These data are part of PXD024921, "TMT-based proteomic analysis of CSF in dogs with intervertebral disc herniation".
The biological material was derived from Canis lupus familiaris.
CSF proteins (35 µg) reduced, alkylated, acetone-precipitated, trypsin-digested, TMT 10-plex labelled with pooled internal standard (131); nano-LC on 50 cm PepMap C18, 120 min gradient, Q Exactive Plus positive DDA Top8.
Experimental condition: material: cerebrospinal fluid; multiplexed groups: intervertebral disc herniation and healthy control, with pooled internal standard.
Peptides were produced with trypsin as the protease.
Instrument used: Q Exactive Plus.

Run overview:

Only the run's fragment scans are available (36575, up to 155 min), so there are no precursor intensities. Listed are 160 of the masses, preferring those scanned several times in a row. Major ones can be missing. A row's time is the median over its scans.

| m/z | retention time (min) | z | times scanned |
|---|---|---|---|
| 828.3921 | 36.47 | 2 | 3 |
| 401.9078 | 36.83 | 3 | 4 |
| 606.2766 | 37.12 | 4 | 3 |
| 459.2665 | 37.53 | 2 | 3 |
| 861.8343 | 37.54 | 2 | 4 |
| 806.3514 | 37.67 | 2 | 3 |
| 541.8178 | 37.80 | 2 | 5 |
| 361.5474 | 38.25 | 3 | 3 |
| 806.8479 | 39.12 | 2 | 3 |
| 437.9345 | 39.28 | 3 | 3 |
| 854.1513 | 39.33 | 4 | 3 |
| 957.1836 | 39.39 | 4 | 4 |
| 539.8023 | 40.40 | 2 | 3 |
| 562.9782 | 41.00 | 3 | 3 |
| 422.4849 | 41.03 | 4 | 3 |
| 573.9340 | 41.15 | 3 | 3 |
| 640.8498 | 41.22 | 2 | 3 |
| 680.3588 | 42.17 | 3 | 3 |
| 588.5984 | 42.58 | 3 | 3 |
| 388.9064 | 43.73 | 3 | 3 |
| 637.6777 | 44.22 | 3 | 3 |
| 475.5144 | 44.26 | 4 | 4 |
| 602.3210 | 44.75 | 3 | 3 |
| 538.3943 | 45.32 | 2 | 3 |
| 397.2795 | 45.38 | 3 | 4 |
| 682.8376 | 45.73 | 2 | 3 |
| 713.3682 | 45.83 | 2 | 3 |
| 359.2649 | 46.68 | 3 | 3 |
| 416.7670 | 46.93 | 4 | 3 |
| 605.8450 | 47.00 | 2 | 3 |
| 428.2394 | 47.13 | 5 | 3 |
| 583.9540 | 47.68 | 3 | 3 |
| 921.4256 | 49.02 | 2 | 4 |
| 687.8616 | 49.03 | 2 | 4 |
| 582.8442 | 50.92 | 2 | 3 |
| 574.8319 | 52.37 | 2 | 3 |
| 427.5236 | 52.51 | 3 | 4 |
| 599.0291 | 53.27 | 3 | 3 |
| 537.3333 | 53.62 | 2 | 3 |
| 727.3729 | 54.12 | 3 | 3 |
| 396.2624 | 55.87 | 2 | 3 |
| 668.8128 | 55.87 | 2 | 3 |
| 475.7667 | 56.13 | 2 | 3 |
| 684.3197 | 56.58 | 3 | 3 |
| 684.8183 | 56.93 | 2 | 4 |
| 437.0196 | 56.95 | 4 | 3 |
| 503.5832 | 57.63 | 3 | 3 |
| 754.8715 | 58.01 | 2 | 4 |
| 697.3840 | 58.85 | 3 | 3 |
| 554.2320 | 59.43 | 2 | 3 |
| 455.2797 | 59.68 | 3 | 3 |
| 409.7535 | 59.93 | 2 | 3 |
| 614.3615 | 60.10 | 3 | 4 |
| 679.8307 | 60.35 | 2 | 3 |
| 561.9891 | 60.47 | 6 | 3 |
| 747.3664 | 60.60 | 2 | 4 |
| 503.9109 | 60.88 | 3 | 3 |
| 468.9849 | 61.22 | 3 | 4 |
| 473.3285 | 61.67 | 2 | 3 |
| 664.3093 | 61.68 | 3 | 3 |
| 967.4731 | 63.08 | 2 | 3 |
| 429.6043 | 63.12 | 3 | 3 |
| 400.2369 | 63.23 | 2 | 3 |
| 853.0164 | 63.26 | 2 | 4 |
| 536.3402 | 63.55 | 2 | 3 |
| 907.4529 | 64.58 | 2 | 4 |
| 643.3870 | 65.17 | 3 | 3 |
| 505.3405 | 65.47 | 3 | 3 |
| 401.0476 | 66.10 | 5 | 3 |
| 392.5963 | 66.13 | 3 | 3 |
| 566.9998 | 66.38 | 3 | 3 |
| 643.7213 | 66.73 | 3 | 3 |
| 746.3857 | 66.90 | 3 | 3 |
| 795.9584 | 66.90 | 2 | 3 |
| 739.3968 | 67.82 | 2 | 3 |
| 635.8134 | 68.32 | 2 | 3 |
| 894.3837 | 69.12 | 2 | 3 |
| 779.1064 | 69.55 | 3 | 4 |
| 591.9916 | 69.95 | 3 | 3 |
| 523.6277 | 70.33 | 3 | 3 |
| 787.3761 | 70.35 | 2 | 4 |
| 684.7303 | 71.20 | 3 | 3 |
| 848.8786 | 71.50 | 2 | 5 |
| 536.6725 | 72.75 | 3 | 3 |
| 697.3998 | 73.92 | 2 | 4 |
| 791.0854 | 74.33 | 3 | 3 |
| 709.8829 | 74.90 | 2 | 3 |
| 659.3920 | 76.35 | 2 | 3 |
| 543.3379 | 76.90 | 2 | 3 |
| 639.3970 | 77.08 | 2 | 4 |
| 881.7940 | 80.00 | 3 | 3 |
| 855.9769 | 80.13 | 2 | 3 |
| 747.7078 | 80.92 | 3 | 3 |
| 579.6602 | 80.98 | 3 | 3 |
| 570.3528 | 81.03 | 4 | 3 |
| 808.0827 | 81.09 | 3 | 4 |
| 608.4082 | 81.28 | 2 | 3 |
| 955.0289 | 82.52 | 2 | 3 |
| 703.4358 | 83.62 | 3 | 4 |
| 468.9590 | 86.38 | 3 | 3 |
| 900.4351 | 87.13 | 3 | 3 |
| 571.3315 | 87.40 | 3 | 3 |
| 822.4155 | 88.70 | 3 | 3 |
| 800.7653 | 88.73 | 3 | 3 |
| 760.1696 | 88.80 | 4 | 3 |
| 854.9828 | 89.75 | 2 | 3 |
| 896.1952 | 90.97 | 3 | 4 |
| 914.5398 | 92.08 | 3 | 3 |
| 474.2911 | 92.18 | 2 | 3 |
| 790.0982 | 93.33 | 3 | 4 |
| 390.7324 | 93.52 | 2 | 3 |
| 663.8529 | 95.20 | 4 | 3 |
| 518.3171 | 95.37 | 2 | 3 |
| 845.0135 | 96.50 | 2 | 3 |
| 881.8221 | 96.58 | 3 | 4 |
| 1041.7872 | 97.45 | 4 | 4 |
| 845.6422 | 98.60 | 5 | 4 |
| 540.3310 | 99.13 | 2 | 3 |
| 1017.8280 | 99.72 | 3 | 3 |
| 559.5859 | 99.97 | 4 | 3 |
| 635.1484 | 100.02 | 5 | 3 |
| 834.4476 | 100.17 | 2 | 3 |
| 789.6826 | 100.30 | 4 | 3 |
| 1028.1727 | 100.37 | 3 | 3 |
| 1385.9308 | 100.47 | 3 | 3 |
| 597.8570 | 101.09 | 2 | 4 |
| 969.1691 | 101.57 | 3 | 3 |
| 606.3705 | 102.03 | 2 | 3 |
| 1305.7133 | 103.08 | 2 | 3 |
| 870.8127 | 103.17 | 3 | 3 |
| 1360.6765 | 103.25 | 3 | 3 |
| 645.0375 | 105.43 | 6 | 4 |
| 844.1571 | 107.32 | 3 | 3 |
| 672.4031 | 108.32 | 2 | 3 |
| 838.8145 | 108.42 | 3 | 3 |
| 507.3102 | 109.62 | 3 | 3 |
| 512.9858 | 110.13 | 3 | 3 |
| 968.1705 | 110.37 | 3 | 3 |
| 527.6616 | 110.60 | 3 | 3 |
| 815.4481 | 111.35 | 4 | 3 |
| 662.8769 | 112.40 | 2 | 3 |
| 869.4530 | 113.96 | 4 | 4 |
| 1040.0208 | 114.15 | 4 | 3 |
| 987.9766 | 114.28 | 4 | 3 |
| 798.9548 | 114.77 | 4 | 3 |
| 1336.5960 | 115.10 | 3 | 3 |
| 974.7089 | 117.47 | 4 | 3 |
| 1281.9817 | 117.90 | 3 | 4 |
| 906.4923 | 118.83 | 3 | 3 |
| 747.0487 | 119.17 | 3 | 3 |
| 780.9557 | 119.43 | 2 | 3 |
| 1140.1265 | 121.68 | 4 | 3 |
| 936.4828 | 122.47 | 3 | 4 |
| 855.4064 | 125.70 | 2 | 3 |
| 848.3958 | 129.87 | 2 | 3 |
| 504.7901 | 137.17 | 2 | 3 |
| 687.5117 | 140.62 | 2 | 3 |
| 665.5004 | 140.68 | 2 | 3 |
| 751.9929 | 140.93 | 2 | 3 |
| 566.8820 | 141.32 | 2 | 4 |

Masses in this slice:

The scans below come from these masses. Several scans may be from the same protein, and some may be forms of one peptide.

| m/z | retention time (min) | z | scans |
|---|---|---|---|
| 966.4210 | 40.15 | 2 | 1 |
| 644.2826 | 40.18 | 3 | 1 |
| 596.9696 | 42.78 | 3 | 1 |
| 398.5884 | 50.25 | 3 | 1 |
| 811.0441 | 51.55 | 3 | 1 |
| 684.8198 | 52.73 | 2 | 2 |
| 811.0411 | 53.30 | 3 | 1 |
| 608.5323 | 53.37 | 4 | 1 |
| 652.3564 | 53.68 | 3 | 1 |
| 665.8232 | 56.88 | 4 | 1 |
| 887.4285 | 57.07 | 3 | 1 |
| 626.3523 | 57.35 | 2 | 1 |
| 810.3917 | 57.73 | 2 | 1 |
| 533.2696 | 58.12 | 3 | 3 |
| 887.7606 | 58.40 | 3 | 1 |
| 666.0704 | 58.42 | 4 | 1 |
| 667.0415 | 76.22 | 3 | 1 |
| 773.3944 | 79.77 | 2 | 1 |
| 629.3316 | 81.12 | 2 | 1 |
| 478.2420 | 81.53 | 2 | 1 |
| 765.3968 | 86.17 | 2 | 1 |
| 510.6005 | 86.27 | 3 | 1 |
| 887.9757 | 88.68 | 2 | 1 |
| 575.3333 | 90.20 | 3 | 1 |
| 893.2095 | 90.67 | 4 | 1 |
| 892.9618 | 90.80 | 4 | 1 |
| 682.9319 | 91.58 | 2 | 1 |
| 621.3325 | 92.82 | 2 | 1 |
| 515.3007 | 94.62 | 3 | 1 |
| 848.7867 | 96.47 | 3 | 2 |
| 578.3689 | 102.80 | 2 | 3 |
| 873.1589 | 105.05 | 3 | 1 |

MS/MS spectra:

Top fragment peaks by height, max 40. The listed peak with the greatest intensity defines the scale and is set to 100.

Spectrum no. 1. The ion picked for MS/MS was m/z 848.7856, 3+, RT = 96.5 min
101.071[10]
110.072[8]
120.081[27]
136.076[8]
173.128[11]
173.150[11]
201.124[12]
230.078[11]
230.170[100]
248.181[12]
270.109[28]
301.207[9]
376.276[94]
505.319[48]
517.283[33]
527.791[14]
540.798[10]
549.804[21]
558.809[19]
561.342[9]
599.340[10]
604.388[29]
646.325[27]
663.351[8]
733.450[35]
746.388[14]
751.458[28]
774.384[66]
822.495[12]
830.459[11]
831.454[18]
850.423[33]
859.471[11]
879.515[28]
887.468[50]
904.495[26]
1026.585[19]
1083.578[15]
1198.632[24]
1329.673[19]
Best hit: ATDEQLK[TMT6plex]TVMGDFGAFVEK[TMT6plex]
Chance of being right: 99%
Source protein: Albumin (ALB, P49822)
Ion assignments:
- Imm-Q, 101.071
- Imm-F, 120.081
- internal TV-28, 173.128
- internal TV, 201.124
- whole tag, 230.170
- b3-18, 270.109
- y1, 376.276
- y2, 505.319
- b8-18^2, 549.804
- b8^2, 558.809
- b9-18^2, 599.340
- y3, 604.388
- y4-18, 733.450
- y4, 751.458
- y5, 822.495
- y6, 879.515
- y7, 1026.585
- y9, 1198.632
- y10, 1329.673

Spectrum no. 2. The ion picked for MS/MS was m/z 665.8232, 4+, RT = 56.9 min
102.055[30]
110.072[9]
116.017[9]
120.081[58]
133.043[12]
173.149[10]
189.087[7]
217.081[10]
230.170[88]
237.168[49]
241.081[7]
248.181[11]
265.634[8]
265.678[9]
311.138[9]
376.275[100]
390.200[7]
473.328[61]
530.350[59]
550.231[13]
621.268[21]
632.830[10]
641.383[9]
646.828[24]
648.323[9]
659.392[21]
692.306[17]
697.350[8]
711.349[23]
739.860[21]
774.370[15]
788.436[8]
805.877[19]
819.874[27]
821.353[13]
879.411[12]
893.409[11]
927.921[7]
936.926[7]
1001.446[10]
Best hit: [TMT6plex]-C[Carbamidomethyl]C[Carbamidomethyl]AAENK[TMT6plex]EGC[Carbamidomethyl]FSEEGPK[TMT6plex]
Chance of being right: 99%
Source protein: Albumin (ALB, P49822)
Ion assignments:
- Imm-E, 102.055
- Imm-F, 120.081
- Imm-C(cam), 133.043
- internal SE-28, 189.087
- internal SE, 217.081
- whole tag, 230.170
- y2^2, 237.168
- y3^2, 265.678
- y1, 376.275
- b1, 390.200
- y2, 473.328
- y3, 530.350
- b2, 550.231
- b3, 621.268
- y4-18, 641.383
- b7^2, 646.828
- y4, 659.392
- b4, 692.306
- b8^2, 711.349
- b9^2, 739.860
- y5, 788.436
- b10^2, 819.874
- b5, 821.353
- b11^2, 893.409
- b12-18^2, 927.921
- b12^2, 936.926
- b13^2, 1001.446

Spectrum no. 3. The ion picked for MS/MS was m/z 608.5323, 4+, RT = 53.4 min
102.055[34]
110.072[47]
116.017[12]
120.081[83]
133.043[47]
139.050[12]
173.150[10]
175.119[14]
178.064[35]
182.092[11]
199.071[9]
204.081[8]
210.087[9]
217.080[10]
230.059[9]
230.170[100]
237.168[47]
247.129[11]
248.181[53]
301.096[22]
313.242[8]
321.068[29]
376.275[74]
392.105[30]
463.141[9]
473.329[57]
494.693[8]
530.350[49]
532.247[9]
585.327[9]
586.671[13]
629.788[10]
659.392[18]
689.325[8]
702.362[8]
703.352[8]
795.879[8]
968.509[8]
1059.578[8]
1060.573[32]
Compared with scan 2, the neutral mass is about 229.16 Da lighter. Recurring here: scan 2's y1, y2, y2^2, y3 and y4. Shifted by that mass, divided by the ion's charge: that scan's b2 to 321.068, b3 to 392.105, b4 to 463.141, b7^2 to 532.247.
Best hit: C[Carbamidomethyl]C[Carbamidomethyl]AAENK[TMT6plex]EGC[Carbamidomethyl]FSEEGPK[TMT6plex]
Chance of being right: 99%
Source protein: Albumin (ALB, P49822)
Ion assignments:
- Imm-E, 102.055
- Imm-F, 120.081
- a1, 133.043
- internal SE-18, 199.071
- internal SE, 217.080
- whole tag, 230.170
- y2^2, 237.168
- b2, 321.068
- y1, 376.275
- b3, 392.105
- b4, 463.141
- y2, 473.329
- y3, 530.350
- b7^2, 532.247
- y4, 659.392

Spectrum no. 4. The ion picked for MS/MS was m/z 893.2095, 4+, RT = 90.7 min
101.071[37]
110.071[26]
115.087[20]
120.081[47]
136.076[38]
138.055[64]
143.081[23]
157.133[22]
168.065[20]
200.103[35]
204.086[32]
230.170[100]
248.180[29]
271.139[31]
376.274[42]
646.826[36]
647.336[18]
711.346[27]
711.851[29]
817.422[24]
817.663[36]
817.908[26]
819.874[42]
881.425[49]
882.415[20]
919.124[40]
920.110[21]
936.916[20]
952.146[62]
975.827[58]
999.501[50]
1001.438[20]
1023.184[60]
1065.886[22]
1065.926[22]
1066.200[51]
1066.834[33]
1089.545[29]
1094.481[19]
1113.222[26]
Best hit: [TMT6plex]-C[Carbamidomethyl]C[Carbamidomethyl]AAENK[TMT6plex]EGC[Carbamidomethyl]FSEEGPK[TMT6plex]LVAAAQAALV via the M+2 peak
Chance of being right: 80%
Other possibilities: [TMT6plex]-C[Carbamidomethyl]C[Carbamidomethyl]AAENK[TMT6plex]EGC[Carbamidomethyl]FSEEGPK[TMT6plex]LVAAAQ[Deamidated]AALV via the M+1 peak, 15%
Source protein: Albumin (ALB, P49822)
Ion assignments for the first candidate:
- Imm-Q, 101.071
- internal AA-28, 115.087
- Imm-F, 120.081
- internal AA, 143.081
- internal AQ, 200.103
- whole tag, 230.170
- internal AAQ, 271.139
- b7^2, 646.826
- b8^2, 711.346
- b8^2 13C, 711.851
- b10^2, 819.874
- b17^3, 881.425
- b18^3, 919.124
- b12^2, 936.916
- b19^3, 952.146
- b20^3, 975.827
- b21^3, 999.501
- b13^2, 1001.438
- b22^3, 1023.184
- b23^3, 1065.886
- b24^3, 1089.545
- b15^2, 1094.481
- b25^3, 1113.222

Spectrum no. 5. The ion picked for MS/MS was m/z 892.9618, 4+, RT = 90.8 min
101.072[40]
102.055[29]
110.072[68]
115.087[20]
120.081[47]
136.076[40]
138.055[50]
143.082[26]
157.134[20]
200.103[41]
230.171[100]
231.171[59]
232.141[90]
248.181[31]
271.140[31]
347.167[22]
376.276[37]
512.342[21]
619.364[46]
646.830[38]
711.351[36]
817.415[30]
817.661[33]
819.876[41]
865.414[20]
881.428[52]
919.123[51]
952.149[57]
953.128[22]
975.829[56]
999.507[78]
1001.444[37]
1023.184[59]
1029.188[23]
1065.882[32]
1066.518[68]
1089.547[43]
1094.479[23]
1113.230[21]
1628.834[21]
Best hit: [TMT6plex]-C[Carbamidomethyl]C[Carbamidomethyl]AAENK[TMT6plex]EGC[Carbamidomethyl]FSEEGPK[TMT6plex]LVAAAQAALV via the M+1 peak
Chance of being right: 98%
Source protein: Albumin (ALB, P49822)
Ion assignments:
- Imm-Q, 101.072
- Imm-E, 102.055
- internal AA-28, 115.087
- Imm-F, 120.081
- internal AA, 143.082
- internal AQ, 200.103
- whole tag, 230.171
- y2, 231.171
- internal AAQ, 271.140
- internal GPK[TMT6plex], 512.342
- b7^2, 646.830
- b8^2, 711.351
- b10^2, 819.876
- b17^3, 881.428
- b18^3, 919.123
- b19^3, 952.149
- b20^3, 975.829
- b21^3, 999.507
- b13^2, 1001.444
- b22^3, 1023.184
- b23^3, 1065.882
- b24^3, 1089.547
- b15^2, 1094.479
- b25^3, 1113.230

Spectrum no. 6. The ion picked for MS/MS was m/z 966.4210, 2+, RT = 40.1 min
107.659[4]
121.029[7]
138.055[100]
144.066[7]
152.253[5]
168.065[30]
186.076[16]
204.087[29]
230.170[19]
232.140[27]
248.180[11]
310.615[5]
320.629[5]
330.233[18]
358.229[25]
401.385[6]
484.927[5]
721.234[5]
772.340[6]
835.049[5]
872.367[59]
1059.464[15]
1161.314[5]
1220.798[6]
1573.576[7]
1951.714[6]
Best hit: [TMT6plex]-QPC[Carbamidomethyl]QSNDPGC[Carbamidomethyl]PNDGR via the M+1 peak
Chance of being right: 60%
Source protein: Biotinidase (BTD, A0A8I3PQM5), if the peptide is right
Ion assignments:
- whole tag, 230.170
- y2, 232.140
- a1, 330.233
- b1, 358.229
- y8, 872.367
- b7, 1059.464

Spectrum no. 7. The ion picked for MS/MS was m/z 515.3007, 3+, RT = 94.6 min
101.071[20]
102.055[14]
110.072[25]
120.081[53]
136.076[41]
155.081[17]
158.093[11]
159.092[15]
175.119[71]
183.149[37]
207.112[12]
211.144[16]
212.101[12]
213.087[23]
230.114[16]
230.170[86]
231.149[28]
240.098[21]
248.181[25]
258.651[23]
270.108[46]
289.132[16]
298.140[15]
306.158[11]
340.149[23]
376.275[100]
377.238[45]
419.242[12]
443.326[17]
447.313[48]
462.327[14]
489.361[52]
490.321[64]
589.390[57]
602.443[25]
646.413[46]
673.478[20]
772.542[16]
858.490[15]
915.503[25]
Best hit: [TMT6plex]-FLVGPDGIPIMR
Chance of being right: 99%
Source protein: Glutathione peroxidase (GPX3, A0A8C0RBQ1)
Ion assignments:
- Imm-F, 120.081
- y1-17, 158.093
- y1, 175.119
- whole tag, 230.170
- y4^2, 258.651
- internal GPD, 270.108
- y2-17, 289.132
- y2, 306.158
- b1, 377.238
- y3, 419.242
- a2, 462.327
- b2, 490.321
- b3, 589.390
- b4, 646.413
- b6, 858.490
- b7, 915.503

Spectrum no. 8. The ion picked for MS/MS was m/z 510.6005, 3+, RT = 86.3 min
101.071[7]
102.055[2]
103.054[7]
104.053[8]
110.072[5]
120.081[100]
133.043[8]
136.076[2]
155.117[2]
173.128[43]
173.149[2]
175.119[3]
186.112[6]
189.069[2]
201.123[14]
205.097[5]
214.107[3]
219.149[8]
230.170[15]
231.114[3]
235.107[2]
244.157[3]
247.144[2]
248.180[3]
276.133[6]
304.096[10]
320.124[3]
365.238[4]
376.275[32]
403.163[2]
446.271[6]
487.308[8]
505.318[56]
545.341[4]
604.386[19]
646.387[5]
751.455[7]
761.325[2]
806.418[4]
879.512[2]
Relative to scan 1, the neutral mass is about 1014.56 Da lighter. Recurring here: that scan's y1, y2, y3, y4 and y6.
Best hit: TVMGDFGAFVEK[TMT6plex]
Chance of being right: 99%
Source protein: Albumin (ALB, P49822)
Ion assignments:
- Imm-E, 102.055
- Imm-M, 104.053
- Imm-F, 120.081
- a2, 173.128
- internal MG, 189.069
- b2, 201.123
- internal FG, 205.097
- internal FV-28, 219.149
- whole tag, 230.170
- internal VM, 231.114
- y2-18^2, 244.157
- internal FV, 247.144
- internal FGA, 276.133
- internal MGD, 304.096
- internal GDF, 320.124
- y1, 376.275
- internal VMGD, 403.163
- y2-18, 487.308
- y2, 505.318
- y3, 604.386
- y4, 751.455
- b8-18, 761.325
- y6, 879.512

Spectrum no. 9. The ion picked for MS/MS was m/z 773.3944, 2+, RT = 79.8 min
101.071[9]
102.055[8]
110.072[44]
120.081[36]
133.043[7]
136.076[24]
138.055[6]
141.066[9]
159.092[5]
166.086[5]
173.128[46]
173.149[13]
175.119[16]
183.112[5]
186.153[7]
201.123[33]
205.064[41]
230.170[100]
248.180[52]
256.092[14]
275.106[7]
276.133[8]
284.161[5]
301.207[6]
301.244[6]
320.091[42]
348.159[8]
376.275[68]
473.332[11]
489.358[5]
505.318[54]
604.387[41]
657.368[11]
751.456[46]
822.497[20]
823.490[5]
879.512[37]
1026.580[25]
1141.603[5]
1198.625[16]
Relative to scan 8, this peptide measures about 15.99 Da heavier. The peaks in common include scan 8's b2, y1, y2, y3, y4 and y6.
Best hit: TVM[Oxidation]GDFGAFVEK[TMT6plex]
Chance of being right: 99%
Source protein: Albumin (ALB, P49822)
Ion assignments:
- Imm-E, 102.055
- Imm-F, 120.081
- a2, 173.128
- b2-18, 183.112
- b2, 201.123
- internal M[Oxidation]G, 205.064
- whole tag, 230.170
- internal FGA, 276.133
- b3-64, 284.161
- internal M[Oxidation]GD, 320.091
- b3, 348.159
- y1, 376.275
- y2, 505.318
- y3, 604.387
- y4, 751.456
- y5, 822.497
- y6, 879.512
- y7, 1026.580
- y8, 1141.603
- y9, 1198.625

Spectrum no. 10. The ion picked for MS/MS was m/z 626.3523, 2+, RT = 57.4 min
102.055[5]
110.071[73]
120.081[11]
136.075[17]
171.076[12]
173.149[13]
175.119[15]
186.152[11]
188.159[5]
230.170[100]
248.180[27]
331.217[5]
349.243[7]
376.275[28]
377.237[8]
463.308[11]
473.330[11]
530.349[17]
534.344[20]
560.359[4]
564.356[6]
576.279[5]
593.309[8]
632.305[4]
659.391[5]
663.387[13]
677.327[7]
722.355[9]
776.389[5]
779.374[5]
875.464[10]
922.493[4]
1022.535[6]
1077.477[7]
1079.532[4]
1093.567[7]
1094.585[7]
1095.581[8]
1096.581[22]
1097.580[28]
Compared with scan 3, the neutral mass is about 1179.41 Da lighter. The peaks in common include that scan's y1, y2, y3 and y4.
Best hit: [TMT6plex]-FSEEGPK[TMT6plex]
Chance of being right: 98%
Source protein: Albumin (ALB, P49822)
Ion assignments:
- Imm-E, 102.055
- Imm-F, 120.081
- whole tag, 230.170
- a1, 349.243
- y1, 376.275
- b1, 377.237
- y2, 473.330
- y3, 530.349
- b3, 593.309
- y4, 659.391
- b4, 722.355
- b5, 779.374
- y6, 875.464

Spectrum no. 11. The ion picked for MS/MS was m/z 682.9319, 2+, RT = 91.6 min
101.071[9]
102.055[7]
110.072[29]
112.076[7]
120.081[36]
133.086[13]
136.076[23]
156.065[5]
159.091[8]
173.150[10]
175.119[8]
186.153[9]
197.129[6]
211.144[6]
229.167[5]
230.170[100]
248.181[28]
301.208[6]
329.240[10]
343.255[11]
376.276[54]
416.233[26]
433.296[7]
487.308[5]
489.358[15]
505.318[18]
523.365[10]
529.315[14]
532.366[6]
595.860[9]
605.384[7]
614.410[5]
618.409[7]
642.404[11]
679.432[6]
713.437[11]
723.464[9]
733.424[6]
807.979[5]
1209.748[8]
Best hit: [TMT6plex]-ADILAYLK[TMT6plex]
Chance of being right: 98%
Source protein: a variant or close relative of Glutathione peroxidase (GPX3, A0A8C0RBQ1)
Ion assignments:
- Imm-Y, 136.076
- whole tag, 230.170
- b1, 301.208
- y1, 376.276
- b2, 416.233
- y2, 489.358
- b3, 529.315
- a4, 614.410
- b4, 642.404
- b5, 713.437
- y4, 723.464

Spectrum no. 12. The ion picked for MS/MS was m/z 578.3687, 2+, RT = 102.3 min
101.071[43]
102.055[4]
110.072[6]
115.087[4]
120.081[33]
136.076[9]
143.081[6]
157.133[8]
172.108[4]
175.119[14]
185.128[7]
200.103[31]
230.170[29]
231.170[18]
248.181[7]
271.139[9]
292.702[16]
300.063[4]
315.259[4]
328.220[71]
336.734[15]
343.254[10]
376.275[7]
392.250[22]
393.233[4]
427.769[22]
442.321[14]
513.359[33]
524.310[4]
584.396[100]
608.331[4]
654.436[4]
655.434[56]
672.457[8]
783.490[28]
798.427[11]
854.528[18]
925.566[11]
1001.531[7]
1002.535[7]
Best hit: [TMT6plex]-LVAAAQAALV
Chance of being right: 99%
Source protein: Albumin (ALB, P49822)
Ion assignments:
- Imm-Q, 101.071
- internal AA-28, 115.087
- internal AA, 143.081
- internal AL-28, 157.133
- internal AQ-28, 172.108
- internal AL, 185.128
- internal AQ, 200.103
- whole tag, 230.170
- y2, 231.170
- internal AAQ, 271.139
- a1, 315.259
- b1, 343.254
- b2, 442.321
- b3, 513.359
- b4, 584.396
- b5, 655.434
- b6, 783.490
- b7, 854.528
- b8, 925.566

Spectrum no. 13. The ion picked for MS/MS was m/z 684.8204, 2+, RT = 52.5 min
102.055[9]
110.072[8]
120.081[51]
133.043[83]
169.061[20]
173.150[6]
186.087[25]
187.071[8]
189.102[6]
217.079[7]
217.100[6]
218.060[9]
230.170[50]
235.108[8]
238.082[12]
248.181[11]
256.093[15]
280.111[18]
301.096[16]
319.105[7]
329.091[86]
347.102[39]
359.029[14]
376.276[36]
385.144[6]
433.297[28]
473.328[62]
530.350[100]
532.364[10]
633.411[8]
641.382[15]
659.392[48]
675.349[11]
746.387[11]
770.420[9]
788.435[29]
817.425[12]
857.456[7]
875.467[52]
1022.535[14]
Against scan 10, the neutral mass is about 116.94 Da heavier. The peaks in common include scan 10's y1, y2, y3, y4 and y6.
Best hit: EGC[Carbamidomethyl]FSEEGPK[TMT6plex]
Chance of being right: 99%
Source protein: Albumin (ALB, P49822)
Ion assignments:
- a1, 102.055
- Imm-F, 120.081
- Imm-C(cam), 133.043
- b2-18, 169.061
- b2, 187.071
- internal GC[Carbamidomethyl], 218.060
- whole tag, 230.170
- internal FS, 235.108
- a3, 319.105
- b3-18, 329.091
- b3, 347.102
- y1, 376.276
- y2, 473.328
- y3, 530.350
- y4-18, 641.382
- y4, 659.392
- y5-18, 770.420
- y5, 788.435
- y6-18, 857.456
- y6, 875.467
- y7, 1022.535

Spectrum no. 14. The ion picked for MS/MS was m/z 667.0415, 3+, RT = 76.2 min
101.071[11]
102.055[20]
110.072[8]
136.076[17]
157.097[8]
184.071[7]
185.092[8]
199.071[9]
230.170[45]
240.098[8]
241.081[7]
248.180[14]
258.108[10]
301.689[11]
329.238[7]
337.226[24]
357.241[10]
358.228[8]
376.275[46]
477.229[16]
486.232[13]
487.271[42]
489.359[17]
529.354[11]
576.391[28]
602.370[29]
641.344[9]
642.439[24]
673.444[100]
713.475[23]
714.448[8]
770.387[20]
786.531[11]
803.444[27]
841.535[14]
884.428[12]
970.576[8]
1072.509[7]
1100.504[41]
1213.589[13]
Best hit: [TMT6plex]-QEPGENSEILPSLK[TMT6plex]
Chance of being right: 99%
Source protein: Glutathione peroxidase (GPX3, A0A8C0RBQ1)
Ion assignments:
- Imm-Q, 101.071
- Imm-E, 102.055
- internal PS-28, 157.097
- internal PS, 185.092
- whole tag, 230.170
- y4^2, 337.226
- b1, 358.228
- y1, 376.275
- b2, 487.271
- y2, 489.359
- y3, 576.391
- b4, 641.344
- y4, 673.444
- b5, 770.387
- y5, 786.531
- b6, 884.428
- a8, 1072.509
- b8, 1100.504
- b9, 1213.589
Looks chimeric with: [TMT6plex]-VLSLAQEQVGGSPEK[TMT6plex], charge 3, m/z 667.39; its peaks: b3 529.354, y3 602.370, b4 642.439, b5 713.475, y6 803.444, b6 841.535, b7 970.576

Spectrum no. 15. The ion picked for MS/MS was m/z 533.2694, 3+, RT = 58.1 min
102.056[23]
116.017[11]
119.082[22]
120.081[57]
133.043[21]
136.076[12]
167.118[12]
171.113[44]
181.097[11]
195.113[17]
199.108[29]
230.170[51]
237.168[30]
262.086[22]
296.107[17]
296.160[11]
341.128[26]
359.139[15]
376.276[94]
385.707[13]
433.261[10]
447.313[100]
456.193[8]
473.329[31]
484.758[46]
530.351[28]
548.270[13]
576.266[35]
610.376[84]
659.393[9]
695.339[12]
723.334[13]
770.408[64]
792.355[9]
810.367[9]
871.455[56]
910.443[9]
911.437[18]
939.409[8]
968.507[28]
Relative to scan 13, the neutral mass is about 229.16 Da heavier. Recurring here: scan 13's y1, y2, y3 and y4. Shifted by that mass: that scan's b3 to 576.266.
Best hit: [TMT6plex]-EGC[Carbamidomethyl]FSEEGPK[TMT6plex]
Chance of being right: 99%
Source protein: Albumin (ALB, P49822)
Ion assignments:
- Imm-E, 102.056
- Imm-F, 120.081
- Imm-C(cam), 133.043
- whole tag, 230.170
- y2^2, 237.168
- y1, 376.276
- y2, 473.329
- y3, 530.351
- a3, 548.270
- b3, 576.266
- y4, 659.393
- a4, 695.339
- b4, 723.334
- b5-18, 792.355
- b5, 810.367
- b6, 939.409

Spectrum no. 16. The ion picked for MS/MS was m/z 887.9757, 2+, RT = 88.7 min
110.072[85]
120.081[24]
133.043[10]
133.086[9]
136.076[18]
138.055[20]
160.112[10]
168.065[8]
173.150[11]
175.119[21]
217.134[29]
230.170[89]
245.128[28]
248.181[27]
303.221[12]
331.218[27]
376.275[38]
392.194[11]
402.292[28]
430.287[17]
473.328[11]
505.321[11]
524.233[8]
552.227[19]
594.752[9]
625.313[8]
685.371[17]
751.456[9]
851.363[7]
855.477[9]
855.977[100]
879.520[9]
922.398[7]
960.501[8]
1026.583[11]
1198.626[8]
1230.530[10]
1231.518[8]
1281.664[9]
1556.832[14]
Relative to scan 9, this peptide measures about 229.16 Da heavier. The peaks in common include scan 9's y1, y2, y4, y6, y7 and y9. Moved by the same mass: scan 9's b2 to 430.287.
Best hit: [TMT6plex]-TVM[Oxidation]GDFGAFVEK[TMT6plex]
Chance of being right: 99%
Source protein: Albumin (ALB, P49822)
Ion assignments:
- Imm-F, 120.081
- whole tag, 230.170
- a1, 303.221
- b1, 331.218
- y1, 376.275
- a2, 402.292
- b2, 430.287
- y2, 505.321
- b5-64, 685.371
- y4, 751.456
- precursor-64^2, 855.977
- y6, 879.520
- b8-64, 960.501
- y7, 1026.583
- y9, 1198.626
- y10-64, 1281.664

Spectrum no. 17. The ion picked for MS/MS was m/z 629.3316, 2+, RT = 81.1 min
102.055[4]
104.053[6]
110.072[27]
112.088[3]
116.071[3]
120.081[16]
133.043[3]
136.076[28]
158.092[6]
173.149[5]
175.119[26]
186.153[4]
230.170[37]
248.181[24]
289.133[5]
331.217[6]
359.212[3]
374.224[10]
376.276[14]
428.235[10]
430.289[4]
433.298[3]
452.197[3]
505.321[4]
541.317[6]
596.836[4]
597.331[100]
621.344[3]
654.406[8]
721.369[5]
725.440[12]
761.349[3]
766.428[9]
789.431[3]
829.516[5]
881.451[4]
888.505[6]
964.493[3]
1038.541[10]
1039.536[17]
Best hit: [TMT6plex]-M[Oxidation]DILAYMR
Chance of being right: 99%
Source protein: Glutathione peroxidase (GPX3, A0A8C0RBQ1)
Ion assignments:
- Imm-M, 104.053
- Imm-R-17, 112.088
- Imm-Y, 136.076
- y1-17, 158.092
- y1, 175.119
- whole tag, 230.170
- y2-17, 289.133
- b2-64, 428.235
- y3-17, 452.197
- b3-64, 541.317
- precursor-64^2, 597.331
- b4-64, 654.406
- b5-64, 725.440
- y6, 766.428
- b5, 789.431
- y7, 881.451
- b6-64, 888.505

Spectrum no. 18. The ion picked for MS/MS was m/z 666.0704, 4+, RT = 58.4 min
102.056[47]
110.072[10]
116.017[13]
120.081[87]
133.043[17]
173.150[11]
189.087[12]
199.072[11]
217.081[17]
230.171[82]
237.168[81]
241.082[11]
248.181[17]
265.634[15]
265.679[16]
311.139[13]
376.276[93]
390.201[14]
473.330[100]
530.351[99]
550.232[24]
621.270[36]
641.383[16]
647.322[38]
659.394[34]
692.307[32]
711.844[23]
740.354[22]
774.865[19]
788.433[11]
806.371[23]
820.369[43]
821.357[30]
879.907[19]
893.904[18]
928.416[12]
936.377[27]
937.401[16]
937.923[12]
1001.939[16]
Against scan 2, the neutral mass is about 0.99 Da heavier. Recurring here: scan 2's b5, y1, y2, y2^2, y3, y3^2, y4 and y5. Shifted by that mass, divided by the ion's charge: scan 2's b7^2 to 647.322, b8^2 to 711.844, b9^2 to 740.354, b10^2 to 820.369, b11^2 to 893.904.
Best hit: [TMT6plex]-C[Carbamidomethyl]C[Carbamidomethyl]AAEN[Deamidated]K[TMT6plex]EGC[Carbamidomethyl]FSEEGPK[TMT6plex]
Chance of being right: 99%
Source protein: Albumin (ALB, P49822)
Ion assignments:
- Imm-E, 102.056
- Imm-F, 120.081
- Imm-C(cam), 133.043
- internal SE-28, 189.087
- internal SE-18, 199.072
- internal SE, 217.081
- whole tag, 230.171
- y2^2, 237.168
- y3^2, 265.679
- y1, 376.276
- b1, 390.201
- y2, 473.330
- y3, 530.351
- b2, 550.232
- b3, 621.270
- y4-18, 641.383
- b7^2, 647.322
- y4, 659.394
- b4, 692.307
- b8^2, 711.844
- b9^2, 740.354
- y5, 788.433
- b10^2, 820.369
- b5, 821.357
- b11^2, 893.904
- b12-18^2, 928.416
- b6, 936.377
- b13^2, 1001.939

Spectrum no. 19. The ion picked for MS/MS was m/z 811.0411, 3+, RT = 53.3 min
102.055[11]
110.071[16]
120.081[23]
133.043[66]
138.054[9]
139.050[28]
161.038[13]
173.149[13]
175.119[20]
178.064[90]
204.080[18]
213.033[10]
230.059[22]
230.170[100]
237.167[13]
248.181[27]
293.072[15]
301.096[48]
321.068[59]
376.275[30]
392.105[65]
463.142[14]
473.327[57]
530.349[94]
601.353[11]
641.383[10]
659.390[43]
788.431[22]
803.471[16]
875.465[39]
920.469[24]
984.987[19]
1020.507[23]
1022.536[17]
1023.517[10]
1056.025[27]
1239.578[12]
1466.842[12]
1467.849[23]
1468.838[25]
The same neutral mass as scan 3, in a different charge state and at about the same time. Recurring here: scan 3's b2, b3, b4, y1, y2, y2^2, y3 and y4.
Best hit: C[Carbamidomethyl]C[Carbamidomethyl]AAENK[TMT6plex]EGC[Carbamidomethyl]FSEEGPK[TMT6plex]
Chance of being right: 99%
Source protein: Albumin (ALB, P49822)
Ion assignments:
- Imm-E, 102.055
- Imm-F, 120.081
- a1, 133.043
- whole tag, 230.170
- y2^2, 237.167
- a2, 293.072
- b2, 321.068
- y1, 376.275
- b3, 392.105
- b4, 463.142
- y2, 473.327
- y3, 530.349
- internal ENK[TMT6plex], 601.353
- y4-18, 641.383
- y4, 659.390
- y5, 788.431
- y6, 875.465
- y12^2, 920.469
- y13^2, 984.987
- y14^2, 1020.507
- y7, 1022.536
- y15^2, 1056.025
- y9, 1239.578

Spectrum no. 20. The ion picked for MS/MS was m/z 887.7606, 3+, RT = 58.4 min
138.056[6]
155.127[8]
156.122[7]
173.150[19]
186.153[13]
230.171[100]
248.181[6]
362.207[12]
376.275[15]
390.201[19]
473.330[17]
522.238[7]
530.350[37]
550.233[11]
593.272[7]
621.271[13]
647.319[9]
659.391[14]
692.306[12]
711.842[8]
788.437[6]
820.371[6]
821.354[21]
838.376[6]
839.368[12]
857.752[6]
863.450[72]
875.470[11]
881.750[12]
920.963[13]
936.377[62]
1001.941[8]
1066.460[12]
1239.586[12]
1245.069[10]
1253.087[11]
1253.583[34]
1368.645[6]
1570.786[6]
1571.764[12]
The same neutral mass as scan 18, at another charge and at about the same time. Shared peaks include that scan's b8^2, b10^2, b13^2, y1, y2, y3, y4 and y5.
Best hit: [TMT6plex]-C[Carbamidomethyl]C[Carbamidomethyl]AAEN[Deamidated]K[TMT6plex]EGC[Carbamidomethyl]FSEEGPK[TMT6plex]
Chance of being right: 99%
Source protein: Albumin (ALB, P49822)
Ion assignments:
- whole tag, 230.171
- a1, 362.207
- y1, 376.275
- b1, 390.201
- y2, 473.330
- a2, 522.238
- y3, 530.350
- b2, 550.233
- a3, 593.272
- b3, 621.271
- b7^2, 647.319
- y4, 659.391
- b4, 692.306
- b8^2, 711.842
- y5, 788.437
- b10^2, 820.371
- b5, 821.354
- y11^2, 863.450
- y6, 875.470
- precursor-18^3, 881.750
- y12^2, 920.963
- b6, 936.377
- b13^2, 1001.941
- b14^2, 1066.460
- y9, 1239.586
- y10, 1368.645

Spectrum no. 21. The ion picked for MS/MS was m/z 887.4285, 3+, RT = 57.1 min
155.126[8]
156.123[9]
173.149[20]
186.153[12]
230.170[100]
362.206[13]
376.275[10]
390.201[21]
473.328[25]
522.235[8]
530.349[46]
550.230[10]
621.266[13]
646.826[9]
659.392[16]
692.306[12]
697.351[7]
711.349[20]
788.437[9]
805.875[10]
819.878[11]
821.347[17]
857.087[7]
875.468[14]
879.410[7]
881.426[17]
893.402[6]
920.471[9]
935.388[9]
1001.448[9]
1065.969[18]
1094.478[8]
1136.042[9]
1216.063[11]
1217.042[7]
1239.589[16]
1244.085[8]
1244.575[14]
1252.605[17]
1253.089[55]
The same neutral mass as scan 2, at another charge and at about the same time. Recurring here: scan 2's b10^2, b11^2, b13^2, y1, y2, y3, y4 and y5.
Best hit: [TMT6plex]-C[Carbamidomethyl]C[Carbamidomethyl]AAENK[TMT6plex]EGC[Carbamidomethyl]FSEEGPK[TMT6plex]
Chance of being right: 99%
Source protein: Albumin (ALB, P49822)
Ion assignments:
- whole tag, 230.170
- a1, 362.206
- y1, 376.275
- b1, 390.201
- y2, 473.328
- a2, 522.235
- y3, 530.349
- b2, 550.230
- b3, 621.266
- b7^2, 646.826
- y4, 659.392
- b4, 692.306
- b8^2, 711.349
- y5, 788.437
- b10^2, 819.878
- b5, 821.347
- y6, 875.468
- precursor-18^3, 881.426
- b11^2, 893.402
- y12^2, 920.471
- b6, 935.388
- b13^2, 1001.448
- b14^2, 1065.969
- b15^2, 1094.478
- y16^2, 1136.042
- y9, 1239.589

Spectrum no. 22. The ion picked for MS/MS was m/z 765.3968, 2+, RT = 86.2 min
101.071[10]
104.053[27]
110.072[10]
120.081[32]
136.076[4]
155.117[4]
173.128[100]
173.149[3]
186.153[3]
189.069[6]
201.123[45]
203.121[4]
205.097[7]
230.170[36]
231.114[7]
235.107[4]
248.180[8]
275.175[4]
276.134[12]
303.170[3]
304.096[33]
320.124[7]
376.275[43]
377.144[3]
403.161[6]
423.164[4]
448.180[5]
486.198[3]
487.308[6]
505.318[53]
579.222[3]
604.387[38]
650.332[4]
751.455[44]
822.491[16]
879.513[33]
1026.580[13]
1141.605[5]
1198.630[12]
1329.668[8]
The same neutral mass as scan 8, at another charge and at about the same time. Shared peaks include scan 8's b2, y1, y2, y3, y4 and y6.
Best hit: TVMGDFGAFVEK[TMT6plex]
Chance of being right: 99%
Source protein: Albumin (ALB, P49822)
Ion assignments:
- Imm-M, 104.053
- Imm-F, 120.081
- a2, 173.128
- internal MG, 189.069
- b2, 201.123
- internal VM-28, 203.121
- internal FG, 205.097
- whole tag, 230.170
- internal VM, 231.114
- internal FGA, 276.134
- internal MGD, 304.096
- internal GDF, 320.124
- y1, 376.275
- internal GDFG, 377.144
- internal VMGD, 403.161
- b5-18, 486.198
- y2-18, 487.308
- y2, 505.318
- y3, 604.387
- y4, 751.455
- y5, 822.491
- y6, 879.513
- y7, 1026.580
- y8, 1141.605
- y9, 1198.630
- y10, 1329.668

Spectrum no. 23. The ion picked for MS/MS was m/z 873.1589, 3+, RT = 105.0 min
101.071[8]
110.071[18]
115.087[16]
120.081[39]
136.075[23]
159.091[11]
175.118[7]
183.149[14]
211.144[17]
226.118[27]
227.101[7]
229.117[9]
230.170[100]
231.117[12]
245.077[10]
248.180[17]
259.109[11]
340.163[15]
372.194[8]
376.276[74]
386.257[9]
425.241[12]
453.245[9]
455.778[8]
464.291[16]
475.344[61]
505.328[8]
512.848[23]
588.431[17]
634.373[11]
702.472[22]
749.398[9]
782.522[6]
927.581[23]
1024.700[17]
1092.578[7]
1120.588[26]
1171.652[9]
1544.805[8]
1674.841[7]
Best hit: no peptide assigned

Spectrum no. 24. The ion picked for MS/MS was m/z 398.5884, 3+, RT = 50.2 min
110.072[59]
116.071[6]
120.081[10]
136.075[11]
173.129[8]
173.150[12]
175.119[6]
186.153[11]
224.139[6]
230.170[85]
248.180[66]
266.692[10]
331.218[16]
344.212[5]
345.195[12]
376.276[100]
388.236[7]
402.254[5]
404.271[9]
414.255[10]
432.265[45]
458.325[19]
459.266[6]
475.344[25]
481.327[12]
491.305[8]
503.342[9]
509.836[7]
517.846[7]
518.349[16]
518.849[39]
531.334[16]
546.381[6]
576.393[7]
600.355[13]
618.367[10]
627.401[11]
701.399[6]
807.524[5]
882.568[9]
Best hit: [TMT6plex]-TTVSTVK[TMT6plex]
Chance of being right: 99%
Source protein: Glutathione peroxidase (GPX3, A0A8C0RBQ1)
Ion assignments:
- whole tag, 230.170
- b1, 331.218
- y1, 376.276
- a2, 404.271
- b2-18, 414.255
- b2, 432.265
- y2, 475.344
- a3, 503.342
- b3, 531.334
- y3, 576.393
- b4-18, 600.355
- b4, 618.367
- b5-18, 701.399

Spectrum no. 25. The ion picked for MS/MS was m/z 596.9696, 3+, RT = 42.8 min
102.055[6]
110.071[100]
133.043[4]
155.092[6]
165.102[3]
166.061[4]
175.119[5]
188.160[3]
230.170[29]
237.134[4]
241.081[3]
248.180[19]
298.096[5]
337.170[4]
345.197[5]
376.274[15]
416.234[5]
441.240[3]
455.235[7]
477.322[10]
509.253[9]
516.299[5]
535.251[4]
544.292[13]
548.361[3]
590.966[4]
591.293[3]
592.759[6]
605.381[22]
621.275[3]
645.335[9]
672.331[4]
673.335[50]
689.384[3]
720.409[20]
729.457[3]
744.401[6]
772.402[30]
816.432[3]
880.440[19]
Best hit: [TMT6plex]-DAQEVHC[Carbamidomethyl]DGATK[TMT6plex]
Chance of being right: 99%
Source protein: Biotinidase (BTD, A0A8I3PQM5)
Ion assignments:
- Imm-E, 102.055
- Imm-H, 110.071
- Imm-C(cam), 133.043
- whole tag, 230.170
- internal VH, 237.134
- internal HC[Carbamidomethyl], 298.096
- b1, 345.197
- y1, 376.274
- b2, 416.234
- b6^2, 455.235
- y2, 477.322
- y7^2, 509.253
- a3, 516.299
- b7^2, 535.251
- b3, 544.292
- y3, 548.361
- precursor-18^3, 590.966
- precursor-17^3, 591.293
- b8^2, 592.759
- y4, 605.381
- b9^2, 621.275
- b4, 673.335
- y5, 720.409
- b5, 772.402
- y6, 880.440

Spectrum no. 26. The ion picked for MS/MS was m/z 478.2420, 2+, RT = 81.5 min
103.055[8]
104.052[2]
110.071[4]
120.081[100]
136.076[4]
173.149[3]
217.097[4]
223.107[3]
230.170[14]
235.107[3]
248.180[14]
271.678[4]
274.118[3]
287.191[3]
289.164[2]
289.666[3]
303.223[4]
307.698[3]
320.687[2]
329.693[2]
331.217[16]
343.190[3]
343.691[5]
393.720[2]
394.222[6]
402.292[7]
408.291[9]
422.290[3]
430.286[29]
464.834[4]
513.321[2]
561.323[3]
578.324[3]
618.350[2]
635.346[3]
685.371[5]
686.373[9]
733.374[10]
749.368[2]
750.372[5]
Best hit: [TMT6plex]-TVMGDFG
Chance of being right: 95%
Source protein: Albumin (ALB, P49822)
Ion assignments:
- Imm-M, 104.052
- Imm-F, 120.081
- y2, 223.107
- whole tag, 230.170
- a1, 303.223
- b1, 331.217
- a2, 402.292
- b2, 430.286
- b3, 561.323
- b4, 618.350
- b5, 733.374

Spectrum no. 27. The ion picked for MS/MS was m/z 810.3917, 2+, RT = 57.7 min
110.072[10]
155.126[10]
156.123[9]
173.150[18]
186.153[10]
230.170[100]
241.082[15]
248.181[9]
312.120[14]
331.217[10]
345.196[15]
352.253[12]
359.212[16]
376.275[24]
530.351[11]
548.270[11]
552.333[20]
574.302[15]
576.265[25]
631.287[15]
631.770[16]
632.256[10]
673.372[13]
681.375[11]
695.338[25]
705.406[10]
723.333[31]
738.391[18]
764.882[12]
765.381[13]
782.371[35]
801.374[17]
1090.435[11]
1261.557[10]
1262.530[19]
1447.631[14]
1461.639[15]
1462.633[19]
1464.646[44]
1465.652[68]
Compared with scan 15, this peptide measures about 21.98 Da heavier. The peaks in common include scan 15's b3, b4, y1 and y3. Shifted by that mass: scan 15's y4 to 681.375.
Best hit: [TMT6plex]-EGC[Carbamidomethyl]FSEEGPK[TMT6plex], carrying a sodium ion in place of a proton (+21.982 Da) at an undetermined site
Chance of being right: 90%
Source protein: Albumin (ALB, P49822)
Ion assignments:
- whole tag, 230.170
- a1, 331.217
- b1, 359.212
- y1, 376.275
- y3, 530.351
- a3, 548.270
- b3, 576.265
- y9^2, 631.287
- y4, 681.375
- a4, 695.338
- b4, 723.333
- b7, 1090.435
- y9, 1261.557

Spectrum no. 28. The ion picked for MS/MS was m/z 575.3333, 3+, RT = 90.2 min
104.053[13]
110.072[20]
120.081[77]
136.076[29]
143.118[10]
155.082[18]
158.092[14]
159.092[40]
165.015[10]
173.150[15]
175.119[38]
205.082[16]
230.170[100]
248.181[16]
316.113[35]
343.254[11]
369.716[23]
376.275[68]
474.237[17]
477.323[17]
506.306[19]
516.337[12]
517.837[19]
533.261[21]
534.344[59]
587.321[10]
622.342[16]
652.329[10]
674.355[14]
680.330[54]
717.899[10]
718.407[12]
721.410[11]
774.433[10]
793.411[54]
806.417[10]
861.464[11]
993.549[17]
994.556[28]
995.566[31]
Best hit: [TMT6plex]-GDMFLVANLGTK[TMT6plex]
Chance of being right: 99%
Source protein: Biotinidase (BTD, A0A8I3PQM5)
Ion assignments:
- Imm-M, 104.053
- Imm-F, 120.081
- whole tag, 230.170
- y1, 376.275
- y2, 477.323
- y3-18, 516.337
- b3, 533.261
- y3, 534.344
- a4, 652.329
- b4, 680.330
- b5, 793.411

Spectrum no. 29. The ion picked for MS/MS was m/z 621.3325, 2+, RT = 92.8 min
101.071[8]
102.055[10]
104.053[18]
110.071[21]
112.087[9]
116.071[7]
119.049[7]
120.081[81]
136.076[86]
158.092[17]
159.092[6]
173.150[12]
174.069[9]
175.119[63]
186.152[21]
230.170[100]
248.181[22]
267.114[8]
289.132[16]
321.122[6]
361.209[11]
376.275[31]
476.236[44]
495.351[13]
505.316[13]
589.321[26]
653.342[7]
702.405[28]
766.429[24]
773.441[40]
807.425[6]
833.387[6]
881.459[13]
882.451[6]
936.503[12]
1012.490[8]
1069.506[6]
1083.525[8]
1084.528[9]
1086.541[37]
Compared with scan 17, this peptide measures about 16.00 Da lighter. Shared peaks include that scan's y1, y6 and y7. Moved by the same mass: that scan's b5 to 773.441.
Best hit: [TMT6plex]-MDILAYMR
Chance of being right: 99%
Source protein: Glutathione peroxidase (GPX3, A0A8C0RBQ1)
Ion assignments:
- Imm-M, 104.053
- Imm-R-17, 112.087
- Imm-Y, 136.076
- y1-17, 158.092
- y1, 175.119
- whole tag, 230.170
- y2-17, 289.132
- b1, 361.209
- b2, 476.236
- b3, 589.321
- y5, 653.342
- b4, 702.405
- y6, 766.429
- b5, 773.441
- y7, 881.459
- b6, 936.503

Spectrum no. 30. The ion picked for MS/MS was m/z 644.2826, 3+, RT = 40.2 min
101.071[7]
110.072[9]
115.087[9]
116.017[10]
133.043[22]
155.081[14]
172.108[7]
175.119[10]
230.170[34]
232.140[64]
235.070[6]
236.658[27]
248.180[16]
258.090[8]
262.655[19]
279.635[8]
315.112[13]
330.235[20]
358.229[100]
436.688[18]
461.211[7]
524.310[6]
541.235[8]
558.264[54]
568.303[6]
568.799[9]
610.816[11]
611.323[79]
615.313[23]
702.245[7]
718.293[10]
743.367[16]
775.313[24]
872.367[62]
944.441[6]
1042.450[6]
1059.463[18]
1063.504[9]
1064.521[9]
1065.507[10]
Best hit: [TMT6plex]-QPC[Carbamidomethyl]QSNDPGC[Carbamidomethyl]PNDGR
Chance of being right: 99%
Source protein: Biotinidase (BTD, A0A8I3PQM5)
Ion assignments:
- Imm-Q, 101.071
- Imm-C(cam), 133.043
- internal PG, 155.081
- y1, 175.119
- whole tag, 230.170
- y2, 232.140
- internal PC[Carbamidomethyl], 258.090
- y5^2, 279.635
- internal PGC[Carbamidomethyl], 315.112
- a1, 330.235
- b1, 358.229
- y8^2, 436.688
- y4, 461.211
- y5-17, 541.235
- y5, 558.264
- b3, 615.313
- internal PC[Carbamidomethyl]QSND, 702.245
- y6, 718.293
- b4, 743.367
- y7, 775.313
- y8, 872.367
- b6, 944.441
- b7-17, 1042.450
- b7, 1059.463

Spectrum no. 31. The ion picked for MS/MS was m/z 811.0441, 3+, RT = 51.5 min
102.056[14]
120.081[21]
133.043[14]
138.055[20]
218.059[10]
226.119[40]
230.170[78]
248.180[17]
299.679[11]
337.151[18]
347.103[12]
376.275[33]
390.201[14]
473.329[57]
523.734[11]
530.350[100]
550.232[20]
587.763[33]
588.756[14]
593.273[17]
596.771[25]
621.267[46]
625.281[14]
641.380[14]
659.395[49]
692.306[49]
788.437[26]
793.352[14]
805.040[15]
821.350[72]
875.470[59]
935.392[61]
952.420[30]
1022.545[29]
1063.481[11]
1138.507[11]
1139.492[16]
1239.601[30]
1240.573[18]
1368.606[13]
The same precursor as scan 19, but 2 min earlier. Recurring here: scan 19's y1, y2, y3, y4, y5, y6, y7 and y9.
Best hit: C[Carbamidomethyl]C[Carbamidomethyl]AAENK[TMT6plex]EGC[Carbamidomethyl]FSEEGPK[TMT6plex]
Chance of being right: 99%
Source protein: Albumin (ALB, P49822)
Ion assignments:
- Imm-E, 102.056
- Imm-F, 120.081
- a1, 133.043
- internal GC[Carbamidomethyl], 218.059
- whole tag, 230.170
- internal EGC[Carbamidomethyl], 347.103
- y1, 376.275
- y2, 473.329
- b7-17^2, 523.734
- y3, 530.350
- b8-18^2, 587.763
- b8^2, 596.771
- b9^2, 625.281
- y4-18, 641.380
- y4, 659.395
- y5, 788.437
- precursor-18^3, 805.040
- y6, 875.470
- y7, 1022.545
- b7, 1063.481
- y9, 1239.601

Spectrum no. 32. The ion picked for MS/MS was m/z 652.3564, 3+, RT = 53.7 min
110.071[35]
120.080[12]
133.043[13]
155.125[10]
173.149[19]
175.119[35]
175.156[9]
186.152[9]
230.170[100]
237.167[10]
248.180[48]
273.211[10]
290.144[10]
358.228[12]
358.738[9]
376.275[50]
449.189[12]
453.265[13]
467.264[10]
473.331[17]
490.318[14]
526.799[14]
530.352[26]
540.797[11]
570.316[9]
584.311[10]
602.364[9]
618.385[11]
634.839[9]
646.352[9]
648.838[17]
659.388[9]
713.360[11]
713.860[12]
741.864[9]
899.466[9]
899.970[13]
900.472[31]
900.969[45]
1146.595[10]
Relative to scan 15, this peptide measures about 357.26 Da heavier. Shared peaks include that scan's y1, y2, y2^2, y3 and y4.
Best hit: [TMT6plex]-K[TMT6plex]EGC[Carbamidomethyl]FSEEGPK[TMT6plex]
Chance of being right: 99%
Source protein: Albumin (ALB, P49822)
Ion assignments:
- Imm-F, 120.080
- Imm-C(cam), 133.043
- whole tag, 230.170
- y2^2, 237.167
- b2^2, 358.738
- y1, 376.275
- b4^2, 467.264
- y2, 473.331
- y3, 530.352
- b5^2, 540.797
- b6^2, 584.311
- precursor-18^3, 646.352
- b7^2, 648.838
- y4, 659.388
- b8^2, 713.360
- b8^2 13C, 713.860
- b9^2, 741.864

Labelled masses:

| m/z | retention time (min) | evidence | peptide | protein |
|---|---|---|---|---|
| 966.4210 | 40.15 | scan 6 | [TMT6plex]-QPC[Carbamidomethyl]QSNDPGC[Carbamidomethyl]PNDGR via the M+1 peak (uncertain) | BTD, if the peptide is right |
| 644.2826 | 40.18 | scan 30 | [TMT6plex]-QPC[Carbamidomethyl]QSNDPGC[Carbamidomethyl]PNDGR | BTD |
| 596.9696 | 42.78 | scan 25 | [TMT6plex]-DAQEVHC[Carbamidomethyl]DGATK[TMT6plex] | BTD |
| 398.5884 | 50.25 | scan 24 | [TMT6plex]-TTVSTVK[TMT6plex] | GPX3 |
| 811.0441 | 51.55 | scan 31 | C[Carbamidomethyl]C[Carbamidomethyl]AAENK[TMT6plex]EGC[Carbamidomethyl]FSEEGPK[TMT6plex] | ALB |
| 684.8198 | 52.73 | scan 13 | EGC[Carbamidomethyl]FSEEGPK[TMT6plex] | ALB |
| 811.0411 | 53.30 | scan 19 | C[Carbamidomethyl]C[Carbamidomethyl]AAENK[TMT6plex]EGC[Carbamidomethyl]FSEEGPK[TMT6plex] | ALB |
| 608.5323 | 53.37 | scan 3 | C[Carbamidomethyl]C[Carbamidomethyl]AAENK[TMT6plex]EGC[Carbamidomethyl]FSEEGPK[TMT6plex] | ALB |
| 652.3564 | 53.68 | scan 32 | [TMT6plex]-K[TMT6plex]EGC[Carbamidomethyl]FSEEGPK[TMT6plex] | ALB |
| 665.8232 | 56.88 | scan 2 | [TMT6plex]-C[Carbamidomethyl]C[Carbamidomethyl]AAENK[TMT6plex]EGC[Carbamidomethyl]FSEEGPK[TMT6plex] | ALB |
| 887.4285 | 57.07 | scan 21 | [TMT6plex]-C[Carbamidomethyl]C[Carbamidomethyl]AAENK[TMT6plex]EGC[Carbamidomethyl]FSEEGPK[TMT6plex] | ALB |
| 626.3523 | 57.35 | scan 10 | [TMT6plex]-FSEEGPK[TMT6plex] | ALB |
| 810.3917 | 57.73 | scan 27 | [TMT6plex]-EGC[Carbamidomethyl]FSEEGPK[TMT6plex] + a sodium ion in place of a proton (+21.982 Da) (site open) | ALB |
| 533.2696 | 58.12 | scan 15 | [TMT6plex]-EGC[Carbamidomethyl]FSEEGPK[TMT6plex] | ALB |
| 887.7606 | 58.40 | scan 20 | [TMT6plex]-C[Carbamidomethyl]C[Carbamidomethyl]AAEN[Deamidated]K[TMT6plex]EGC[Carbamidomethyl]FSEEGPK[TMT6plex] | ALB |
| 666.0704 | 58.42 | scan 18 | [TMT6plex]-C[Carbamidomethyl]C[Carbamidomethyl]AAEN[Deamidated]K[TMT6plex]EGC[Carbamidomethyl]FSEEGPK[TMT6plex] | ALB |
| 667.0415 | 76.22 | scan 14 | [TMT6plex]-QEPGENSEILPSLK[TMT6plex] | GPX3 |
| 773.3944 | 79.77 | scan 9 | TVM[Oxidation]GDFGAFVEK[TMT6plex] | ALB |
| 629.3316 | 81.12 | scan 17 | [TMT6plex]-M[Oxidation]DILAYMR | GPX3 |
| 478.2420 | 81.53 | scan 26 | [TMT6plex]-TVMGDFG | ALB |
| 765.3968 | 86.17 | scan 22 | TVMGDFGAFVEK[TMT6plex] | ALB |
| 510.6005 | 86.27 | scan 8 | TVMGDFGAFVEK[TMT6plex] | ALB |
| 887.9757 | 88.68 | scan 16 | [TMT6plex]-TVM[Oxidation]GDFGAFVEK[TMT6plex] | ALB |
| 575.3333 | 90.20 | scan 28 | [TMT6plex]-GDMFLVANLGTK[TMT6plex] | BTD |
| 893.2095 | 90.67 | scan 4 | [TMT6plex]-C[Carbamidomethyl]C[Carbamidomethyl]AAENK[TMT6plex]EGC[Carbamidomethyl]FSEEGPK[TMT6plex]LVAAAQAALV via the M+2 peak (uncertain) | ALB |
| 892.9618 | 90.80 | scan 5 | [TMT6plex]-C[Carbamidomethyl]C[Carbamidomethyl]AAENK[TMT6plex]EGC[Carbamidomethyl]FSEEGPK[TMT6plex]LVAAAQAALV via the M+1 peak | ALB |
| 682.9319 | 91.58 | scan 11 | [TMT6plex]-ADILAYLK[TMT6plex] | a variant or close relative of GPX3 |
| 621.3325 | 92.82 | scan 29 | [TMT6plex]-MDILAYMR | GPX3 |
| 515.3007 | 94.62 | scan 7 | [TMT6plex]-FLVGPDGIPIMR | GPX3 |
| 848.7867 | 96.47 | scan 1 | ATDEQLK[TMT6plex]TVMGDFGAFVEK[TMT6plex] | ALB |
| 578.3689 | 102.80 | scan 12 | [TMT6plex]-LVAAAQAALV | ALB |
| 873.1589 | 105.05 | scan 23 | unknown | - |

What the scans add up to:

- Scans 1, 2, 3, 4, 5, 8, 9, 10, 12, 13, 15, 16, 18, 19, 20, 21, 22, 26, 27, 31 and 32: 9 peptides of Albumin (ALB, P49822). These scans cover residues 563-608 of its 608 residues.
- Scans 7, 11, 14, 17, 24 and 29: 5 peptides of Glutathione peroxidase (GPX3, A0A8C0RBQ1) or of its close relatives.
- Scans 25, 28 and 30: 3 peptides of Biotinidase (BTD, A0A8I3PQM5). These scans cover residues 154-180 and 363-374 of its 565 residues. Scan 6 may belong here too.